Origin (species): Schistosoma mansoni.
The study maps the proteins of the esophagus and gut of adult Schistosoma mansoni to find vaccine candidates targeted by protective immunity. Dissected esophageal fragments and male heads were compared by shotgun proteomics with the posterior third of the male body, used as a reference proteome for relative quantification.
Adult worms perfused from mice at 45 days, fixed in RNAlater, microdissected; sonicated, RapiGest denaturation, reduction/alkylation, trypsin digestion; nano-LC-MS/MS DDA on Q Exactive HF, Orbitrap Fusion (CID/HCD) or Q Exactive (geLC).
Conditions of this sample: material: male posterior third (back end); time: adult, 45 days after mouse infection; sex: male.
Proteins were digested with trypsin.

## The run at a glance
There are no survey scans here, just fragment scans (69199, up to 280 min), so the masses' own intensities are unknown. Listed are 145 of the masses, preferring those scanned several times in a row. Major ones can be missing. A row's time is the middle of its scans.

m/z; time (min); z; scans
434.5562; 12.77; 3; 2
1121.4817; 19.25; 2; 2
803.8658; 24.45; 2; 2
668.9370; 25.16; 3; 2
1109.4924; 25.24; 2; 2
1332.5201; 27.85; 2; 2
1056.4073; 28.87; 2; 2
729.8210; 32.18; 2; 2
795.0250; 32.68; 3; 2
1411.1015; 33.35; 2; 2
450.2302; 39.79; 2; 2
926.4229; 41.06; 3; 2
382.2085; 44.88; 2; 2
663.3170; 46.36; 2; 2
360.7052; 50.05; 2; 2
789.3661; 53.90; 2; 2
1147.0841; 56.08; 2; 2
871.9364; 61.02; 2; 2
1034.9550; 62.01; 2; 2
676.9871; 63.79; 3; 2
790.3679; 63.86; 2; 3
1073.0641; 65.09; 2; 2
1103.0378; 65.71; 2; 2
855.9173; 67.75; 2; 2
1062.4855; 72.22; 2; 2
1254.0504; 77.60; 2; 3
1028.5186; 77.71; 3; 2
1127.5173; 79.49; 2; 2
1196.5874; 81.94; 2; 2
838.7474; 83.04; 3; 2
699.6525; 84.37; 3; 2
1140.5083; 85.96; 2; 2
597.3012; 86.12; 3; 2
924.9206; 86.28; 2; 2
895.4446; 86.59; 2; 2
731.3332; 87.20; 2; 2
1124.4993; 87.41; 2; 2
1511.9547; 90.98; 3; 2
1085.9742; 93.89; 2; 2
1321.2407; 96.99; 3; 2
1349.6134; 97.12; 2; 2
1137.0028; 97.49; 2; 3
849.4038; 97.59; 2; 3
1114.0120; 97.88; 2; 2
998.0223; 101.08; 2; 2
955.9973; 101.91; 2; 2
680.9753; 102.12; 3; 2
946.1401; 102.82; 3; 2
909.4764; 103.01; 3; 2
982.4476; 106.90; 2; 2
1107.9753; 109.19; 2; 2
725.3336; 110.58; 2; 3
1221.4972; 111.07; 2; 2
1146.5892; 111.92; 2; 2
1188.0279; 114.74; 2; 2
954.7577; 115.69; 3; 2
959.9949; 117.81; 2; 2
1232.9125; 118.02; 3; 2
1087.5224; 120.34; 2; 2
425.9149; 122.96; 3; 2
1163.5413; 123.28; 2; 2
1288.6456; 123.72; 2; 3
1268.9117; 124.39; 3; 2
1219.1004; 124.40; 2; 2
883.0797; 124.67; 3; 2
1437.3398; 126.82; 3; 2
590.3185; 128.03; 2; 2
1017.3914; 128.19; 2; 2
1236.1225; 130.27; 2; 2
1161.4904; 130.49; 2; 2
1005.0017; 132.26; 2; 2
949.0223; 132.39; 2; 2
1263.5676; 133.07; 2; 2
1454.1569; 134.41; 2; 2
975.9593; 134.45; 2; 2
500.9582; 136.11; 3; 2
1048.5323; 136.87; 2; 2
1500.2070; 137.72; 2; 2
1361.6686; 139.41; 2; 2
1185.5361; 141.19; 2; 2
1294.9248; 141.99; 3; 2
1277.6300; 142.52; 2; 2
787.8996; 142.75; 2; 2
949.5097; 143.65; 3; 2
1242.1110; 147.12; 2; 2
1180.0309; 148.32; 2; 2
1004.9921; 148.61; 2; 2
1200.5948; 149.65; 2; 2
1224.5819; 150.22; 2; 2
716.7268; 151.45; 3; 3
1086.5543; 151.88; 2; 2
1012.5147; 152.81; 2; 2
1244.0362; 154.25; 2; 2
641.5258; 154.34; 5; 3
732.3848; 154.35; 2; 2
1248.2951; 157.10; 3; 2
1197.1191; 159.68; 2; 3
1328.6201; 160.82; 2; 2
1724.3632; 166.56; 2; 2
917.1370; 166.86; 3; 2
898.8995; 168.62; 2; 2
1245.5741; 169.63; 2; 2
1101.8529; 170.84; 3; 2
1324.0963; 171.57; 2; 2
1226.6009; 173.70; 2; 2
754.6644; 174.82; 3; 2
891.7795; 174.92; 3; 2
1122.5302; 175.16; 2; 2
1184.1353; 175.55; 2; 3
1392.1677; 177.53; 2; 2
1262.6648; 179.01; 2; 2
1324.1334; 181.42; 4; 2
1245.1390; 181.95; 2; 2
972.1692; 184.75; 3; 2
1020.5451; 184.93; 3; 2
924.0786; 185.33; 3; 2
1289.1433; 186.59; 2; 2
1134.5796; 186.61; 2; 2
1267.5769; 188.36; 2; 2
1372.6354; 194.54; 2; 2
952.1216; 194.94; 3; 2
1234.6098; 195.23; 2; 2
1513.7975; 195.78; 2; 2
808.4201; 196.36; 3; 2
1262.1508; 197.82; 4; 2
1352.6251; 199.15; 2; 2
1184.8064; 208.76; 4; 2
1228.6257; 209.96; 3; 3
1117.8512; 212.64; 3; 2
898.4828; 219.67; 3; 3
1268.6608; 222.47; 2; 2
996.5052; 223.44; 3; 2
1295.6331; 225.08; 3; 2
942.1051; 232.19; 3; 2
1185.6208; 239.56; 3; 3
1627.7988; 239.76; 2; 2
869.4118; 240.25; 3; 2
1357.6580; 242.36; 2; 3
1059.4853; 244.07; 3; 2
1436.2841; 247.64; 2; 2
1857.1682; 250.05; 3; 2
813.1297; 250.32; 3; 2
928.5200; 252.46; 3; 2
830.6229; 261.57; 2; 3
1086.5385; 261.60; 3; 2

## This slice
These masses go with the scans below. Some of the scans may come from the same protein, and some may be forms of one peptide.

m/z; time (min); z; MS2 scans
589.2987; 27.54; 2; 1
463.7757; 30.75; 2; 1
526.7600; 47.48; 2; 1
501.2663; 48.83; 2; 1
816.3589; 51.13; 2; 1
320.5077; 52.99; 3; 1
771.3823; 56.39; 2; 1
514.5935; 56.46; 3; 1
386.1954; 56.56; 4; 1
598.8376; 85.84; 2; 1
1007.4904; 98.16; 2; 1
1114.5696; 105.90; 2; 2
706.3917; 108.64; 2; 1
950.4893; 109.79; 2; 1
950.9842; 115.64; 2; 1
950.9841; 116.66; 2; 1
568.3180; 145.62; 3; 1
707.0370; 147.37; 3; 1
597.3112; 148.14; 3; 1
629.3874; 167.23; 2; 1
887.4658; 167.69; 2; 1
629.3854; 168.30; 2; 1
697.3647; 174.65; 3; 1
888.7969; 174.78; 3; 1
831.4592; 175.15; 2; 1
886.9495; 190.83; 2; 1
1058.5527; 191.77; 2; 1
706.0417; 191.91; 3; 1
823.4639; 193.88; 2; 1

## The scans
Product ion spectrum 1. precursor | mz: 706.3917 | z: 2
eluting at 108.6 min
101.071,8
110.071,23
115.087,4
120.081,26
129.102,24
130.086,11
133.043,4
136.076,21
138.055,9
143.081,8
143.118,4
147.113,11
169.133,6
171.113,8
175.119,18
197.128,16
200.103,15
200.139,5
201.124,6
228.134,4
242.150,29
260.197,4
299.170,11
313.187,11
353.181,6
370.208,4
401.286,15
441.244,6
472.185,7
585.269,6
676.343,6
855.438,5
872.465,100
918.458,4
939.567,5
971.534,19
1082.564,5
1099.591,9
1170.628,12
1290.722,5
Identified fragments:
- Imm-Q, 101.071
- a2+, 115.087
- Imm-C(cam), 133.043
- b2+, 143.081
- int AV-CO, 143.118
- int VP-CO, 169.133
- int AV, 171.113
- y1+, 175.119
- int VP, 197.128
- int AQ, 200.103
- int QV-CO, 200.139
- int QV, 228.134
- b3+, 242.150
- int VAQ, 299.170
- b4+, 313.187
- int AVAQ, 370.208
- y3+, 401.286
- b5+, 441.244
- int PVC(cam)D, 472.185
- int PVC(cam)DL, 585.269
- y5+, 676.343
- y7-NH3+, 855.438
- y7+, 872.465
- y8+, 971.534
- y9-NH3+, 1082.564
- y9+, 1099.591
- y10+, 1170.628
Sequences that fit:
1. AAVAQVPVC(cam)DLIR | secure, 99%
Source protein: Prolyl endopeptidase (W8GKU3)

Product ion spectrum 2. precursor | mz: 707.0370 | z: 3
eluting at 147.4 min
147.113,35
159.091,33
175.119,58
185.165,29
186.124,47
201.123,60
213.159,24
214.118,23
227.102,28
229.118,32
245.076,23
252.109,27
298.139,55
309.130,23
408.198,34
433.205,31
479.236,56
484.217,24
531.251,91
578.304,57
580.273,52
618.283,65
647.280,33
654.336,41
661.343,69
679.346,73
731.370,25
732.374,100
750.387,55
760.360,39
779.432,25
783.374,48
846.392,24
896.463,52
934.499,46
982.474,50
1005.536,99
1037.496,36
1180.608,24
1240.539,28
Identified fragments:
- y1+, 147.113
- Imm-W, 159.091
- int LV-CO, 185.165
- int VT, 201.123
- int LV, 213.159
- int PE, 227.102
- b2+, 252.109
- int PEA, 298.139
- b3+, 309.130
- b4+, 408.198
- b5+, 479.236
- int PEAW, 484.217
- b6+, 578.304
- int PEAWY, 647.280
- b7-H2O+, 661.343
- b7+, 679.346
- b8-H2O+, 732.374
- b8+, 750.387
- int PEAWYL, 760.360
- b10-H2O+, 982.474
- y8+, 1005.536
Sequences that fit:
1. NHGVAVTAYSIPEAWYLVK isolated at M+1 | secure, 99%
Source protein: Adducin related protein (A0A5K4EIA9)

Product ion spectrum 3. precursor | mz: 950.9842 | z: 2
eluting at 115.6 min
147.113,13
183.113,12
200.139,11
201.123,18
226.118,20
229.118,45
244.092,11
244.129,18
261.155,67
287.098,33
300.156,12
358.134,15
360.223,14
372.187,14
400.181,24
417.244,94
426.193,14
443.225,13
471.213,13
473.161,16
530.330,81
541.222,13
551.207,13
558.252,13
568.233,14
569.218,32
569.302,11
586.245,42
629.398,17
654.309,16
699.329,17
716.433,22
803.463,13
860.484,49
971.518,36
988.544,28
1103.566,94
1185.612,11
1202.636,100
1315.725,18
Identified fragments:
- y1+, 147.113
- a2+, 201.123
- b2+, 229.118
- int DQ, 244.092
- y2-NH3+, 244.129
- y2+, 261.155
- int N(deam)GN, 287.098
- b3+, 300.156
- int AN(deam)GN, 358.134
- y3+, 360.223
- int N(deam)GNI, 400.181
- y4+, 417.244
- y5+, 530.330
- a6+, 558.252
- b6-H2O+, 568.233
- b6-NH3+, 569.218
- b6+, 586.245
- y6+, 629.398
- b7+, 699.329
- y7+, 716.433
- y8+, 803.463
- y9+, 860.484
- y10-NH3+, 971.518
- y10+, 988.544
- y11+, 1103.566
- y12-NH3+, 1185.612
- y12+, 1202.636
- y13+, 1315.725
Sequences that fit:
1. IDAN(deam)GNIVDQGSSVLGVNK | probable, 85%
2. IDANGN(deam)IVDQGSSVLGVNK | outside chance, 10%
The doubt is over which residue is modified.
Source protein: Adducin related protein (A0A5K4EIA9)

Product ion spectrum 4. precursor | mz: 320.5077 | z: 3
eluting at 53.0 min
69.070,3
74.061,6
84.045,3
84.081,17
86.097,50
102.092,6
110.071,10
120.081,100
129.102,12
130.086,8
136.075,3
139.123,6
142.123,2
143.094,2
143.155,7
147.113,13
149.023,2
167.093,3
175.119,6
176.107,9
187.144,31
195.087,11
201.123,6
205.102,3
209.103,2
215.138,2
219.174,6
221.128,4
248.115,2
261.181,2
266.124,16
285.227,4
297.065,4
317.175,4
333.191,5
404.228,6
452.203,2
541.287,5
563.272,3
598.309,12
Identified fragments:
- y1++, 74.061
- Imm-K-NH3, 84.081
- Imm-L/I, 86.097
- Imm-H, 110.071
- Imm-F, 120.081
- y1-H2O+, 129.102
- y1-NH3+, 130.086
- y1+, 147.113
- int GH-CO, 167.093
- int TI-CO, 187.144
- int GH, 195.087
- int HA, 209.103
- int TI, 215.138
- a2+, 221.128
- int GHA, 266.124
- y2+, 333.191
- y3+, 404.228
- int GHAW, 452.203
- y4+, 541.287
- y5+, 598.309
Sequences that fit:
1. FTIGHAWK | secure, 99%
Source protein: Prolyl endopeptidase (W8GKU3)

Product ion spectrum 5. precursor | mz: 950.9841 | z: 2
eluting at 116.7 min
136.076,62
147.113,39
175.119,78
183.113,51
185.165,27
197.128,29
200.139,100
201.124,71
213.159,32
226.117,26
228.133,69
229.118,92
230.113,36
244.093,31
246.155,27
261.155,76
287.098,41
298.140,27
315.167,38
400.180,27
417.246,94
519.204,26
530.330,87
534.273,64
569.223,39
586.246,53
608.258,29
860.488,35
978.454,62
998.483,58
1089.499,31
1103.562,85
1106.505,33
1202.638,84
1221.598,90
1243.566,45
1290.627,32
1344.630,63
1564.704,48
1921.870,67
The same precursor as scan 3. The peaks in common include scan 3's b6+, y1+, y2+, y4+, y5+, y9+, y11+ and y12+.
Identified fragments:
- y1+, 147.113
- a2+, 201.124
- b2+, 229.118
- int AN(deam)G, 244.093
- y2+, 261.155
- int N(deam)GN, 287.098
- int N(deam)GNI, 400.180
- y4+, 417.246
- y5+, 530.330
- b6-NH3+, 569.223
- b6+, 586.246
- y9+, 860.488
- y11+, 1103.562
- y12+, 1202.638
Sequences that fit:
1. IDAN(deam)GNIVDQGSSVLGVNK | probable, 90%
2. IDANGN(deam)IVDQGSSVLGVNK | outside chance, 5%
The doubt is over which residue is modified.
Source protein: Adducin related protein (A0A5K4EIA9)

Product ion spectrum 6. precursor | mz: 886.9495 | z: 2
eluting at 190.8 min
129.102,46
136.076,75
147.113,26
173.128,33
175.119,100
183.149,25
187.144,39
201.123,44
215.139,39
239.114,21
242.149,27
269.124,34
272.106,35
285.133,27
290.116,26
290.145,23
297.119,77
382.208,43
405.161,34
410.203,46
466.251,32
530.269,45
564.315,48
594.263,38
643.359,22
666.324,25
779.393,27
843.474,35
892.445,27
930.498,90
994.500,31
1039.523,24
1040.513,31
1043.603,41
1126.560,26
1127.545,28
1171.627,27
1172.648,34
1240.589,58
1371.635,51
Identified fragments:
- y1+, 175.119
- int GAL, 242.149
- a4+, 269.124
- b4+, 297.119
- a5+, 382.208
- b5+, 410.203
- y5-CH4SO+, 530.269
- y5+, 594.263
- b7+, 666.324
- y9-CH4SO+, 930.498
- y9+, 994.500
Sequences that fit:
1. (pyro)-QGGALQQLSSLLGQSM(ox)R | probable, 90%
Source protein: Adducin related protein (A0A5K4EIA9)

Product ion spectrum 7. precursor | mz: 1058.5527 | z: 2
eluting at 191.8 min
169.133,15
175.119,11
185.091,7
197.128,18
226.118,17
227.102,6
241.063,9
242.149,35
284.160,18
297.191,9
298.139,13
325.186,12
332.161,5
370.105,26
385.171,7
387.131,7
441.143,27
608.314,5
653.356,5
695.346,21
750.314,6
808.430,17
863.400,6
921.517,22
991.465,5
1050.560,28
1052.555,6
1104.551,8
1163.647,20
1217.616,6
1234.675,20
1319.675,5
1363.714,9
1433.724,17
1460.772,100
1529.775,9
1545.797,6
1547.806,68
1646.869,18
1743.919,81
Identified fragments:
- int PV-CO, 169.133
- y1+, 175.119
- int SP, 185.091
- int PV, 197.128
- int PE, 227.102
- b3+, 242.149
- int PVS, 284.160
- int PEA, 298.139
- int SPEA, 385.171
- y5+, 608.314
- y6+, 695.346
- y7+, 808.430
- y8+, 921.517
- y9+, 1050.560
- y10+, 1163.647
- y11+, 1234.675
- y12+, 1363.714
- y13+, 1460.772
- y14-H2O+, 1529.775
- y14+, 1547.806
- y15+, 1646.869
- y16+, 1743.919
Sequences that fit:
1. AGLMPVSPEAIELLSNYGVR | probable, 90%
Source protein: Adducin related protein (A0A5K4EIA9)
Likely co-fragmented peptide: NMPQVLNTLLQLGTEC(cam)QR/2 at m/z 1058.03, with y6+ 750.314, y7+ 863.400, y8+ 991.465, y9+ 1104.551, y13+ 1545.797

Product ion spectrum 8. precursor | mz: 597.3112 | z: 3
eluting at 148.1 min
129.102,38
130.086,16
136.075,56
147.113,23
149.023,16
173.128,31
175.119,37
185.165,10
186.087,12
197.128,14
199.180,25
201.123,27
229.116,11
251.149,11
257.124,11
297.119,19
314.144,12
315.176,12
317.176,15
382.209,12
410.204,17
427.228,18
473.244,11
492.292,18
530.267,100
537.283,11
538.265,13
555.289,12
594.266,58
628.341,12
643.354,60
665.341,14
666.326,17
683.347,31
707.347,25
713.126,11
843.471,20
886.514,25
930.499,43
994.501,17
Compared with scan 6, this peptide measures about 17.03 Da heavier. The peaks in common include scan 6's y1+, y5+ and y9+. Moved by the same mass: that scan's b4+ to 314.144, b5+ to 427.228, b7+ to 683.347.
Identified fragments:
- y1+, 175.119
- b2+, 186.087
- b4-NH3+, 297.119
- b4+, 314.144
- b5-NH3+, 410.204
- b5+, 427.228
- y4-CH4SO+, 473.244
- y5-CH4SO+, 530.267
- b6-H2O+, 537.283
- b6-NH3+, 538.265
- b6+, 555.289
- y5+, 594.266
- y6-CH4SO+, 643.354
- b7-H2O+, 665.341
- b7-NH3+, 666.326
- b7+, 683.347
- y6+, 707.347
- y8-CH4SO+, 843.471
- y9-CH4SO+, 930.499
- y9+, 994.501
Sequences that fit:
1. QGGALQQLSSLLGQSM(ox)R | secure, 99%
Source protein: Adducin related protein (A0A5K4EIA9)

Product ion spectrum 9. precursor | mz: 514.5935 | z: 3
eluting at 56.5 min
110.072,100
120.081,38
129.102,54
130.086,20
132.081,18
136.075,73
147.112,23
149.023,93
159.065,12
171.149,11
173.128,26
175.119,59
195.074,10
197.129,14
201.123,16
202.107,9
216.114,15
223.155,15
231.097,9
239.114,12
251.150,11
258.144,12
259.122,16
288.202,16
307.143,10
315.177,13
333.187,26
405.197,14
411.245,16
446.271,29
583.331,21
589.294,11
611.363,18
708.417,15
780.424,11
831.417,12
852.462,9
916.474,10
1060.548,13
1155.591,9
Identified fragments:
- Imm-H, 110.072
- Imm-Y, 136.075
- y1+, 175.119
- a2+, 216.114
- y3-H2O+, 315.177
- y3+, 333.187
- y4+, 446.271
- y5+, 583.331
- y9+, 1060.548
Sequences that fit:
1. GWTHSIYNHISAR | probable, 90%
Source protein: Adducin related protein (A0A5K4EIA9)

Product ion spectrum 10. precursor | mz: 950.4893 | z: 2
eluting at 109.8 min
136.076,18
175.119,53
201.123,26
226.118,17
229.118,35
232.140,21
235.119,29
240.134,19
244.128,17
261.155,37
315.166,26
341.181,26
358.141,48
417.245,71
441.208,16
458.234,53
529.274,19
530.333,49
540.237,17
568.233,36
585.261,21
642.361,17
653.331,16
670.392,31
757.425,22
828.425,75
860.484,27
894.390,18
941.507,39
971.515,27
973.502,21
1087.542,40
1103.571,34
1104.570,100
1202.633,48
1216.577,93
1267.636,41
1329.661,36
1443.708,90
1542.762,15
Against scan 5, the neutral mass is about 0.99 Da lighter. The peaks in common include scan 5's b2+, y2+, y4+, y5+, y9+, y11+ and y12+. Moved by the same mass: that scan's b6+ to 585.261.
Identified fragments:
- a2+, 201.123
- b2+, 229.118
- y2-NH3+, 244.128
- y2+, 261.155
- y4+, 417.245
- y5+, 530.333
- b6-NH3+, 568.233
- b6+, 585.261
- y9+, 860.484
- y10-NH3+, 971.515
- y11+, 1103.571
- y12+, 1202.633
Sequences that fit:
1. IDANGNIVDQGSSVLGVNK | probable, 90%
Source protein: Adducin related protein (A0A5K4EIA9)
Likely co-fragmented peptide: EVM(ox)EQYYIGEIAPADR/2 at m/z 950.44, with y1+ 175.119, y4+ 458.234, y5+ 529.274, y8+ 828.425, y9+ 941.507, y10+ 1104.570, y11+ 1267.636

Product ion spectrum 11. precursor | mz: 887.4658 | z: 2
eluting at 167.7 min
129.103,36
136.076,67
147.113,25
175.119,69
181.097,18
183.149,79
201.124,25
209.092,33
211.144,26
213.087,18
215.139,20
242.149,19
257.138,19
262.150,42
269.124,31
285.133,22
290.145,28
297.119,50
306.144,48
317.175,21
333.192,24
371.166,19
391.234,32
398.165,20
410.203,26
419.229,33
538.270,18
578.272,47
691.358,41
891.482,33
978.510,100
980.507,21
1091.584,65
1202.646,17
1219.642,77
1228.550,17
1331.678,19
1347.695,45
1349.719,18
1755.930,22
Compared with scan 8, this peptide measures about 15.99 Da lighter. Shared peaks include scan 8's y1+. Shifted by that mass: that scan's y5+ to 578.272, y6+ to 691.358, y9+ to 978.510.
Identified fragments:
- y1+, 175.119
- int LS, 201.124
- int LQ, 242.149
- b4-NH3+, 297.119
- b5-NH3+, 410.203
- b6-NH3+, 538.270
- y5+, 578.272
- y6+, 691.358
- y8+, 891.482
- y9+, 978.510
- y10+, 1091.584
- y11+, 1219.642
- y12+, 1347.695
Sequences that fit:
1. QGGALQQLSSLLGQSMR | secure, 99%
Source protein: Adducin related protein (A0A5K4EIA9)

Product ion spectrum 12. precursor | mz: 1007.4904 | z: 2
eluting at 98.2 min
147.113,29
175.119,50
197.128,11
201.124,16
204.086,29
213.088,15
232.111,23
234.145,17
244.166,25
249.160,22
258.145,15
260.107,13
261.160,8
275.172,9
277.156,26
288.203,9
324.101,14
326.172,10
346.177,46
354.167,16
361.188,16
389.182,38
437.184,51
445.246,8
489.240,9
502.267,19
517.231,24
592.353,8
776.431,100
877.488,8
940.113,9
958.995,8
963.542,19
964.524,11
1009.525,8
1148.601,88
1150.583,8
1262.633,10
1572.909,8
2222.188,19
Identified fragments:
- y1+, 147.113
- int C(cam)V-CO, 232.111
- a2+, 249.160
- y2-NH3+, 258.145
- int C(cam)V, 260.107
- int FI, 261.160
- y2+, 275.172
- b2+, 277.156
- int YC(cam), 324.101
- int PSGF, 389.182
- b3+, 437.184
- int PSGFI, 502.267
- y5+, 592.353
- y7+, 776.431
- y8+, 877.488
- y9+, 964.524
- y11+, 1148.601
- y12+, 1262.633
Sequences that fit:
1. LYC(cam)VSENPSSTPSGFIQK | probable, 90%
Source protein: Autophagy protein 5 (A0A5K4FDM9)

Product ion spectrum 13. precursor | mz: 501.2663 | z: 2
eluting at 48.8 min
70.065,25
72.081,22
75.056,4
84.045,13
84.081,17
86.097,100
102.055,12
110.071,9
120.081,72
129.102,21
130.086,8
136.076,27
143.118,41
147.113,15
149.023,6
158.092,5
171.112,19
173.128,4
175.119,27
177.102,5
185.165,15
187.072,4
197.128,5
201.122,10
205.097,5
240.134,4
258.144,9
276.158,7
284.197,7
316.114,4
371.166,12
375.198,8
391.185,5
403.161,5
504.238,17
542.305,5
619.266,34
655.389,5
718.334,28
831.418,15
Identified fragments:
- Imm-V, 72.081
- Imm-E-H2O, 84.045
- Imm-L/I, 86.097
- Imm-E, 102.055
- a2+, 143.118
- y1-NH3+, 158.092
- b2+, 171.112
- y1+, 175.119
- b3+, 284.197
- int DEA, 316.114
- y3+, 375.198
- y4+, 504.238
- y5+, 619.266
- y6+, 718.334
- y7+, 831.418
Sequences that fit:
1. GILVDEAER | secure, 99%
Source protein: Adducin related protein (A0A5K4EIA9)

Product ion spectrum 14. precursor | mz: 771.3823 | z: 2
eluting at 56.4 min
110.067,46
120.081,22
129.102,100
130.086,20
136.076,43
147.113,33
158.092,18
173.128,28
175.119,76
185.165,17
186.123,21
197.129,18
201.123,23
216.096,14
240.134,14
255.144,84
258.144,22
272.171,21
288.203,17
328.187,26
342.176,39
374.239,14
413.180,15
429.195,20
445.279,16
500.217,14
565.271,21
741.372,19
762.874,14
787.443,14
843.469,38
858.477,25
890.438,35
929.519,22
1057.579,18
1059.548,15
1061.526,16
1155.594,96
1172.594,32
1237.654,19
Identified fragments:
- Imm-Y, 136.076
- y1-NH3+, 158.092
- y1+, 175.119
- p-NH3++, 762.874
Sequences that fit:
1. GWTHSIYNHISAR | uncertain, 60%
2. none of these | uncertain, 40%
Source protein: Adducin related protein (A0A5K4EIA9), if the peptide is right

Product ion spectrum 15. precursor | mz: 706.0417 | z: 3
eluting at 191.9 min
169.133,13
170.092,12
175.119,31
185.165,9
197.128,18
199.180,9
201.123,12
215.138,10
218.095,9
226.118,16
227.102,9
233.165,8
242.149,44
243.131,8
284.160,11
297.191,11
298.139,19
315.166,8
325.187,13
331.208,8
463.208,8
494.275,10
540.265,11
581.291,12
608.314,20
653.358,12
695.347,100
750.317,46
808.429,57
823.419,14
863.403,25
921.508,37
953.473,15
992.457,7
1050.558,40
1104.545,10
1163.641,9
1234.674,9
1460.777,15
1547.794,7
The same neutral mass as scan 7, at another charge and at about the same time. The peaks in common include that scan's y6+, y7+, y8+, y9+, y10+, y11+, y13+ and y14+.
Identified fragments:
- int PV-CO, 169.133
- y1+, 175.119
- int PV, 197.128
- int LS, 201.123
- int PE, 227.102
- b3+, 242.149
- int PVS, 284.160
- int PEA, 298.139
- int LSN, 315.166
- y3+, 331.208
- y4+, 494.275
- int PEAIE, 540.265
- int PVSPEA, 581.291
- y5+, 608.314
- y6+, 695.347
- y7+, 808.429
- y8+, 921.508
- b10+, 953.473
- y9+, 1050.558
- y10+, 1163.641
- y11+, 1234.674
- y13+, 1460.777
- y14+, 1547.794
Sequences that fit:
1. AGLMPVSPEAIELLSNYGVR | secure, 99%
Source protein: Adducin related protein (A0A5K4EIA9)
Likely co-fragmented peptide: NMPQVLNTLLQLGTEC(cam)QR/3 at m/z 705.69, with y3+ 463.208, y6+ 750.317, y7+ 863.403, y9+ 1104.545

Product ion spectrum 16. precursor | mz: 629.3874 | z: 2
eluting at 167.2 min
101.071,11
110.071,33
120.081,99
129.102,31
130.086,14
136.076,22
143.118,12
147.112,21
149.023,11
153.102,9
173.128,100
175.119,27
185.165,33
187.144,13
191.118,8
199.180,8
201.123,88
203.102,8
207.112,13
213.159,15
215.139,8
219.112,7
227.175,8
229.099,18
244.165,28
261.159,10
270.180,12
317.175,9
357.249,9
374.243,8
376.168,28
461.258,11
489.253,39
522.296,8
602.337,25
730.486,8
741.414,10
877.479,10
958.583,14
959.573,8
Identified fragments:
- Imm-F, 120.081
- y1-H2O+, 129.102
- y1-NH3+, 130.086
- y1+, 147.112
- a2+, 173.128
- int LI-CO, 199.180
- b2+, 201.123
- int LI, 227.175
- int PM, 229.099
- y2+, 244.165
- int FL, 261.159
- y3+, 357.249
- int FLI, 374.243
- int PMF, 376.168
- int PMFL, 489.253
- int PMFLI, 602.337
- y6+, 730.486
- y8+, 958.583
Sequences that fit:
1. TVVPMFLILPK | secure, 99%
Source protein: Prolyl endopeptidase (W8GKU3)

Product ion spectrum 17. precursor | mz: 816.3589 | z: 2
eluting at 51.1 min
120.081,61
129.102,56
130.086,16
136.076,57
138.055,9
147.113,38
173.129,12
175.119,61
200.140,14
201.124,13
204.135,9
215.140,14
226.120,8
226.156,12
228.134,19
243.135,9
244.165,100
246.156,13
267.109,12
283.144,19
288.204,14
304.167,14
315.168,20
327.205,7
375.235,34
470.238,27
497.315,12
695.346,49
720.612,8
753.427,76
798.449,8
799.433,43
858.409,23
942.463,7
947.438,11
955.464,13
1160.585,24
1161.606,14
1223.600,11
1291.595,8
Identified fragments:
- Imm-F, 120.081
- a2+, 129.102
- y1-NH3+, 130.086
- Imm-Y, 136.076
- y1+, 147.113
- y2+, 204.135
- b3+, 304.167
- y3-H2O+, 315.168
- y4+, 470.238
- y6+, 695.346
- y7+, 858.409
Sequences that fit:
1. GVFYC(cam)M(ox)YPQHEGK | probable, 90%
Source protein: Prolyl endopeptidase (W8GKU3)

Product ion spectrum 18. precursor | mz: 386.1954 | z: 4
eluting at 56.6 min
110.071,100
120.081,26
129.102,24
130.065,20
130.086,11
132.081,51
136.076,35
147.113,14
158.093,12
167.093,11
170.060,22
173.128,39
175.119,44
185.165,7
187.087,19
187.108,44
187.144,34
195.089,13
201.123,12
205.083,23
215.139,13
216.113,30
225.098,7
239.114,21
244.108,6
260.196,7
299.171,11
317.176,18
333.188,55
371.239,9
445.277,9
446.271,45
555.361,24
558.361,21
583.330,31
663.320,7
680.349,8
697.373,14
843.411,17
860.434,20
Same neutral mass as scan 9, in a different charge state and at about the same time. Shared peaks include that scan's y1+, y3+, y4+ and y5+.
Identified fragments:
- Imm-H, 110.071
- Imm-Y, 136.076
- y1-NH3+, 158.093
- int SI-CO, 173.128
- y1+, 175.119
- int SI, 201.123
- a2+, 216.113
- int HS, 225.098
- int TH, 239.114
- b2+, 244.108
- y3+, 333.188
- y4+, 446.271
- y5+, 583.330
- y6-NH3+, 680.349
- y6+, 697.373
- y7-NH3+, 843.411
- y7+, 860.434
Sequences that fit:
1. GWTHSIYNHISAR | secure, 99%
Source protein: Adducin related protein (A0A5K4EIA9)

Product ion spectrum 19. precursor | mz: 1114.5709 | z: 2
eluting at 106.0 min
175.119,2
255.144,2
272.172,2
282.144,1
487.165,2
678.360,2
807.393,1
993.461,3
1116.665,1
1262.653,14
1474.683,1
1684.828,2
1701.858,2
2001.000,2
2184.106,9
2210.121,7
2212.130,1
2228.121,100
Identified fragments:
- y1+, 175.119
- y2-NH3+, 255.144
- y2+, 272.172
- y6+, 678.360
- y7+, 807.393
- y9+, 993.461
- y11+, 1262.653
- y13-NH3+, 1474.683
- y15-NH3+, 1684.828
- y15+, 1701.858
- y18+, 2001.000
- p+, 2228.121
Sequences that fit:
1. GGLPTTPINDLRGEEAATYPR | probable, 90%
Source protein: Adducin related protein (A0A5K4EIA9)

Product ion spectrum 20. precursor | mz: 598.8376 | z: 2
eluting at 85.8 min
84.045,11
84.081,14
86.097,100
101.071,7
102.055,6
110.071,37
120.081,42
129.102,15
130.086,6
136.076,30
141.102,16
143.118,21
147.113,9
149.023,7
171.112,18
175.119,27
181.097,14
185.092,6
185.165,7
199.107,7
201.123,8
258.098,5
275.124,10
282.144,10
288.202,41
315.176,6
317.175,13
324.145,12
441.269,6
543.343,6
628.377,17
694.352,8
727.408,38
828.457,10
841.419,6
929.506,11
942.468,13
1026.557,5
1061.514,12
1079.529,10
Identified fragments:
- Imm-L/I, 86.097
- a2+, 143.118
- b2+, 171.112
- y1+, 175.119
- int PT-H2O, 181.097
- int PT, 199.107
- y2+, 288.202
- y6+, 727.408
- y7+, 828.457
- y8+, 929.506
- y9+, 1026.557
Sequences that fit:
1. GLPTTPINDLR | secure, 99%
Source protein: Adducin related protein (A0A5K4EIA9)

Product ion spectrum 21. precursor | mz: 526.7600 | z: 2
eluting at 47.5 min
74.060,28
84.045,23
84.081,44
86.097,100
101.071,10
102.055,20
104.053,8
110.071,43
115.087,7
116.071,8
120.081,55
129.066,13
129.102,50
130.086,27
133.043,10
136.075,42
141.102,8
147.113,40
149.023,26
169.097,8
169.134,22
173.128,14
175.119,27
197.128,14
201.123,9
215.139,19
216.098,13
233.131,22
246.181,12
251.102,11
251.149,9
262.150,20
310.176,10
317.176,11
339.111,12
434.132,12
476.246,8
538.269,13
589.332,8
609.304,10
Identified fragments:
- a1+, 74.060
- Imm-K-NH3, 84.081
- Imm-L/I, 86.097
- Imm-M, 104.053
- y1-H2O+, 129.102
- y1-NH3+, 130.086
- Imm-Y, 136.075
- y1+, 147.113
- b2+, 216.098
- y2+, 310.176
- y4+, 538.269
- y5+, 609.304
Sequences that fit:
1. TNLDAPMYK | secure, 99%
Source protein: Prolyl endopeptidase (W8GKU3)

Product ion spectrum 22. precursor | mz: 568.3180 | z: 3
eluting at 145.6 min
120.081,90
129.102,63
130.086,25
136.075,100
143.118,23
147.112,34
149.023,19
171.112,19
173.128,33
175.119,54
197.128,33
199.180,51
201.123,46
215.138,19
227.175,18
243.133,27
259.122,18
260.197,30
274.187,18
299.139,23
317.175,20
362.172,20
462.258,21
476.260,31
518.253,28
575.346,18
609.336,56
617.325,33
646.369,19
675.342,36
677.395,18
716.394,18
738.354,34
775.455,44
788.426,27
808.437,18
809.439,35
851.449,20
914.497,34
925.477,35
Identified fragments:
- y1-H2O+, 129.102
- y1-NH3+, 130.086
- a1+, 143.118
- y1+, 147.112
- b1+, 171.112
- y2+, 260.197
- y4+, 462.258
- y5+, 575.346
- y7+, 775.455
- b7-H2O+, 809.439
Sequences that fit:
1. (cam)-LMQLGNITSLLSDLK | outside chance, 35%
2. none of these | favoured, 65%
Source protein: Adducin related protein (A0A5K4EIA9), if the peptide is right

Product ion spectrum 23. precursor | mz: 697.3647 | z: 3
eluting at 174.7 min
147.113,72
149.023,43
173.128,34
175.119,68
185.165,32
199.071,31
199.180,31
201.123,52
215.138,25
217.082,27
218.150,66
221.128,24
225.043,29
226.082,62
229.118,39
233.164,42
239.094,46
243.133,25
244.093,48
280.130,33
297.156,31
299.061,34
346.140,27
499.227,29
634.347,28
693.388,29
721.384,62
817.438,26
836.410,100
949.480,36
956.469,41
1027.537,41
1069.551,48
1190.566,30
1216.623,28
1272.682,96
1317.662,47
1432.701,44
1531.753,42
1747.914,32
Identified fragments:
- y1+, 175.119
- y6+, 634.347
- y7+, 721.384
- y8+, 836.410
- y9+, 949.480
- b9+, 1027.537
Sequences that fit:
1. DKDVLIVEDLLDSGTTLSR isolated at M+1 | probable, 90%
Source protein: Hypoxanthine-guanine phosphoribosyltransferase,putative (G4LWQ1)

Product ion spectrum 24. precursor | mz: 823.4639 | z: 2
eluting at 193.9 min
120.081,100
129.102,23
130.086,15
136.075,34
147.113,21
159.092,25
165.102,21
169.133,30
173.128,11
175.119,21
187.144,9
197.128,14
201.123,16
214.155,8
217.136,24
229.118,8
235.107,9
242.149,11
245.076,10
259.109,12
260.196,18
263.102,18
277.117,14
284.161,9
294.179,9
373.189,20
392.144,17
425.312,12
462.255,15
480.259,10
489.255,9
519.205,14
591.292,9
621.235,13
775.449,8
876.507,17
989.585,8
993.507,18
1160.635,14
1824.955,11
Identified fragments:
- y1-H2O+, 129.102
- y1-NH3+, 130.086
- y1+, 147.113
- a2+, 217.136
- y2+, 260.196
- b3+, 373.189
- y4+, 462.255
- y7+, 775.449
- y8+, 876.507
- y9+, 989.585
Sequences that fit:
1. LMQLGNITSLLSDLK | secure, 99%
Source protein: Adducin related protein (A0A5K4EIA9)

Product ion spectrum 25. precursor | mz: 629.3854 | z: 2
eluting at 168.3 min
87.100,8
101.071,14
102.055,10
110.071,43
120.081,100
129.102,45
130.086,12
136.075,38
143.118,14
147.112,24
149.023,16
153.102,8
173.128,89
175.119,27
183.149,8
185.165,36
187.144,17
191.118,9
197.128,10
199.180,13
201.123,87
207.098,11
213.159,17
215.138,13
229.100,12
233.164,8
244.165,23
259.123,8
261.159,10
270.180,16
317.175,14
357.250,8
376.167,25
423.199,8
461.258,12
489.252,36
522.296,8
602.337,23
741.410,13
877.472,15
Same precursor as scan 16. The peaks in common include scan 16's b2+, y1+, y2+ and y3+.
Identified fragments:
- Imm-F, 120.081
- y1-H2O+, 129.102
- y1-NH3+, 130.086
- y1+, 147.112
- a2+, 173.128
- b2+, 201.123
- y2+, 244.165
- y3+, 357.250
- int PMF, 376.167
- int PMFL, 489.252
- int PMFLI, 602.337
Sequences that fit:
1. TVVPMFLILPK | probable, 90%
Source protein: Prolyl endopeptidase (W8GKU3)

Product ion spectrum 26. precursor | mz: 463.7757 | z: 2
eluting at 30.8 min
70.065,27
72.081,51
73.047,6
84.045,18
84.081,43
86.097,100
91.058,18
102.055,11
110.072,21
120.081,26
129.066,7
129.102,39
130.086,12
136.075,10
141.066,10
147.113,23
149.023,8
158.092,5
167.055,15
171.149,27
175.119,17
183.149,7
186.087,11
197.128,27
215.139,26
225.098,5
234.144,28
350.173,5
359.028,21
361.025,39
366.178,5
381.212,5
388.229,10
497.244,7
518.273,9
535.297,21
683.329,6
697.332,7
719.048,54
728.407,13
Identified fragments:
- Imm-P, 70.065
- Imm-V, 72.081
- Imm-K-NH3, 84.081
- Imm-L/I, 86.097
- Imm-H, 110.072
- Imm-F, 120.081
- y1-H2O+, 129.102
- y1-NH3+, 130.086
- y1+, 147.113
- a2+, 171.149
- y3+, 381.212
- y4+, 518.273
- y6+, 728.407
Sequences that fit:
1. VVPLHSFK | secure, 98%
Source protein: Prolyl endopeptidase (W8GKU3)

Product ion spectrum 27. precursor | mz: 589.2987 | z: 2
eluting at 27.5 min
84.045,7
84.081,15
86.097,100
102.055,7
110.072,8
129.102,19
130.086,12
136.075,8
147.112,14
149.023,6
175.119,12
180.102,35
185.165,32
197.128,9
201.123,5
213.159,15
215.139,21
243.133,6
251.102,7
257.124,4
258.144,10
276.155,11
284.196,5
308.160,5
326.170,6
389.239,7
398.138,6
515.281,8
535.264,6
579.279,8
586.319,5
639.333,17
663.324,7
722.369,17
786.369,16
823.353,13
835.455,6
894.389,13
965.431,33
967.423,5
Identified fragments:
- Imm-Q-NH3, 84.045
- Imm-L/I, 86.097
- y1+, 175.119
- a2+, 185.165
- b2+, 213.159
- b3+, 284.196
- y4+, 535.264
- y5+, 663.324
- y6+, 823.353
- y7+, 894.389
- y8+, 965.431
Sequences that fit:
1. VIAAC(cam)QTQMR | probable, 90%
Source protein: Adducin related protein (A0A5K4EIA9)

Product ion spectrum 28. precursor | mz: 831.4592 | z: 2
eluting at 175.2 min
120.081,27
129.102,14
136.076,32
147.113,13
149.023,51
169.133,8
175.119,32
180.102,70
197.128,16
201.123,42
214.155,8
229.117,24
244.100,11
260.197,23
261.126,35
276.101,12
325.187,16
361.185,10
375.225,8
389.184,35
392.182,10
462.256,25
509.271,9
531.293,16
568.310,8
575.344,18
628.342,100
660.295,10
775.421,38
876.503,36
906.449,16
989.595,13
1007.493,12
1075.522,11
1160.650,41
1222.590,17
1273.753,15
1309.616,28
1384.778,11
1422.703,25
Against scan 24, the neutral mass is about 15.99 Da heavier. Shared peaks include that scan's y1+, y2+, y4+, y8+ and y9+. Shifted by that mass: scan 24's b3+ to 389.184.
Identified fragments:
- y1-H2O+, 129.102
- y1+, 147.113
- b2-CH4SO+, 197.128
- y2+, 260.197
- b2+, 261.126
- b3-CH4SO+, 325.187
- y3+, 375.225
- b3+, 389.184
- y4+, 462.256
- y5+, 575.344
- y8+, 876.503
- y9+, 989.595
- y11+, 1160.650
- y13-NH3+, 1384.778
Sequences that fit:
1. LM(ox)QLGNITSLLSDLK | secure, 99%
Source protein: Adducin related protein (A0A5K4EIA9)

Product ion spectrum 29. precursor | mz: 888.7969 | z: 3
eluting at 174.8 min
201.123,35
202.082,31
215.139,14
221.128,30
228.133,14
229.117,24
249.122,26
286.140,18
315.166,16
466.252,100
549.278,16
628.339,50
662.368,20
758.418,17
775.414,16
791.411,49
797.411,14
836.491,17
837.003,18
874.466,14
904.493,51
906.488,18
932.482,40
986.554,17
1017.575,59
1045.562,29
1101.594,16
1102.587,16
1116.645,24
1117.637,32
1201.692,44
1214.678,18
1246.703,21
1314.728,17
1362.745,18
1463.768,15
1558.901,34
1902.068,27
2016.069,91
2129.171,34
Identified fragments: none made
Sequences that fit: none found

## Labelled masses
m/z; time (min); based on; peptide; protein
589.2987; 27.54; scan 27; VIAAC(cam)QTQMR; Adducin related protein (A0A5K4EIA9)
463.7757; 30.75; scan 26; VVPLHSFK; Prolyl endopeptidase (W8GKU3)
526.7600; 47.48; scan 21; TNLDAPMYK; Prolyl endopeptidase (W8GKU3)
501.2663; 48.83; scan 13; GILVDEAER; Adducin related protein (A0A5K4EIA9)
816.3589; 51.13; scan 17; GVFYC(cam)M(ox)YPQHEGK; Prolyl endopeptidase (W8GKU3)
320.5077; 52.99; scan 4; FTIGHAWK; Prolyl endopeptidase (W8GKU3)
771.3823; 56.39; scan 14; GWTHSIYNHISAR (uncertain); Adducin related protein (A0A5K4EIA9), if the peptide is right
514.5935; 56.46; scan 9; GWTHSIYNHISAR; Adducin related protein (A0A5K4EIA9)
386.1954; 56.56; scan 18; GWTHSIYNHISAR; Adducin related protein (A0A5K4EIA9)
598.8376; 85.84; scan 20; GLPTTPINDLR; Adducin related protein (A0A5K4EIA9)
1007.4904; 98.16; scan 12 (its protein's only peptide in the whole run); LYC(cam)VSENPSSTPSGFIQK; Autophagy protein 5 (A0A5K4FDM9) (rests on one peptide)
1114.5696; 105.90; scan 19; GGLPTTPINDLRGEEAATYPR; Adducin related protein (A0A5K4EIA9)
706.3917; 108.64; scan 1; AAVAQVPVC(cam)DLIR; Prolyl endopeptidase (W8GKU3)
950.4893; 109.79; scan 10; IDANGNIVDQGSSVLGVNK; Adducin related protein (A0A5K4EIA9)
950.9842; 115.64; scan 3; IDAN(deam)GNIVDQGSSVLGVNK (site uncertain); Adducin related protein (A0A5K4EIA9)
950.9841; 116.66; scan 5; IDAN(deam)GNIVDQGSSVLGVNK (site uncertain); Adducin related protein (A0A5K4EIA9)
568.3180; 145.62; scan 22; (cam)-LMQLGNITSLLSDLK (only a guess); Adducin related protein (A0A5K4EIA9), if the peptide is right
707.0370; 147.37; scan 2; NHGVAVTAYSIPEAWYLVK isolated at M+1; Adducin related protein (A0A5K4EIA9)
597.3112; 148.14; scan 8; QGGALQQLSSLLGQSM(ox)R; Adducin related protein (A0A5K4EIA9)
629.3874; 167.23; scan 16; TVVPMFLILPK; Prolyl endopeptidase (W8GKU3)
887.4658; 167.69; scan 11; QGGALQQLSSLLGQSMR; Adducin related protein (A0A5K4EIA9)
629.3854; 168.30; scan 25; TVVPMFLILPK; Prolyl endopeptidase (W8GKU3)
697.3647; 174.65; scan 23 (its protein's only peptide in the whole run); DKDVLIVEDLLDSGTTLSR isolated at M+1; Hypoxanthine-guanine phosphoribosyltransferase,putative (G4LWQ1) (rests on one peptide)
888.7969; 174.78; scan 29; unknown; -
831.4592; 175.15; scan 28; LM(ox)QLGNITSLLSDLK; Adducin related protein (A0A5K4EIA9)
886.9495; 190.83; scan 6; (pyro)-QGGALQQLSSLLGQSM(ox)R; Adducin related protein (A0A5K4EIA9)
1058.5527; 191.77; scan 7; AGLMPVSPEAIELLSNYGVR; Adducin related protein (A0A5K4EIA9)
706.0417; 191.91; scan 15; AGLMPVSPEAIELLSNYGVR; Adducin related protein (A0A5K4EIA9)
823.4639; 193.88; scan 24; LMQLGNITSLLSDLK; Adducin related protein (A0A5K4EIA9)

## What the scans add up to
- Scans 1, 4, 16, 17, 21, 25 and 26: 6 peptides of Prolyl endopeptidase (W8GKU3). These scans cover residues 186-198, 306-314, 450-460, 575-587, 591-598 and 646-653 of its 712 residues.
- Scans 2, 3, 5, 6, 7, 8, 9, 10, 11, 13, 15, 18, 19, 20, 24, 27 and 28: 10 peptides of Adducin related protein (A0A5K4EIA9). These scans cover residues 47-63, 72-92, 112-124, 152-170, 205-224, 230-238, 256-274 and 276-300 of its 615 residues. Scans 14 and 22 may belong here too.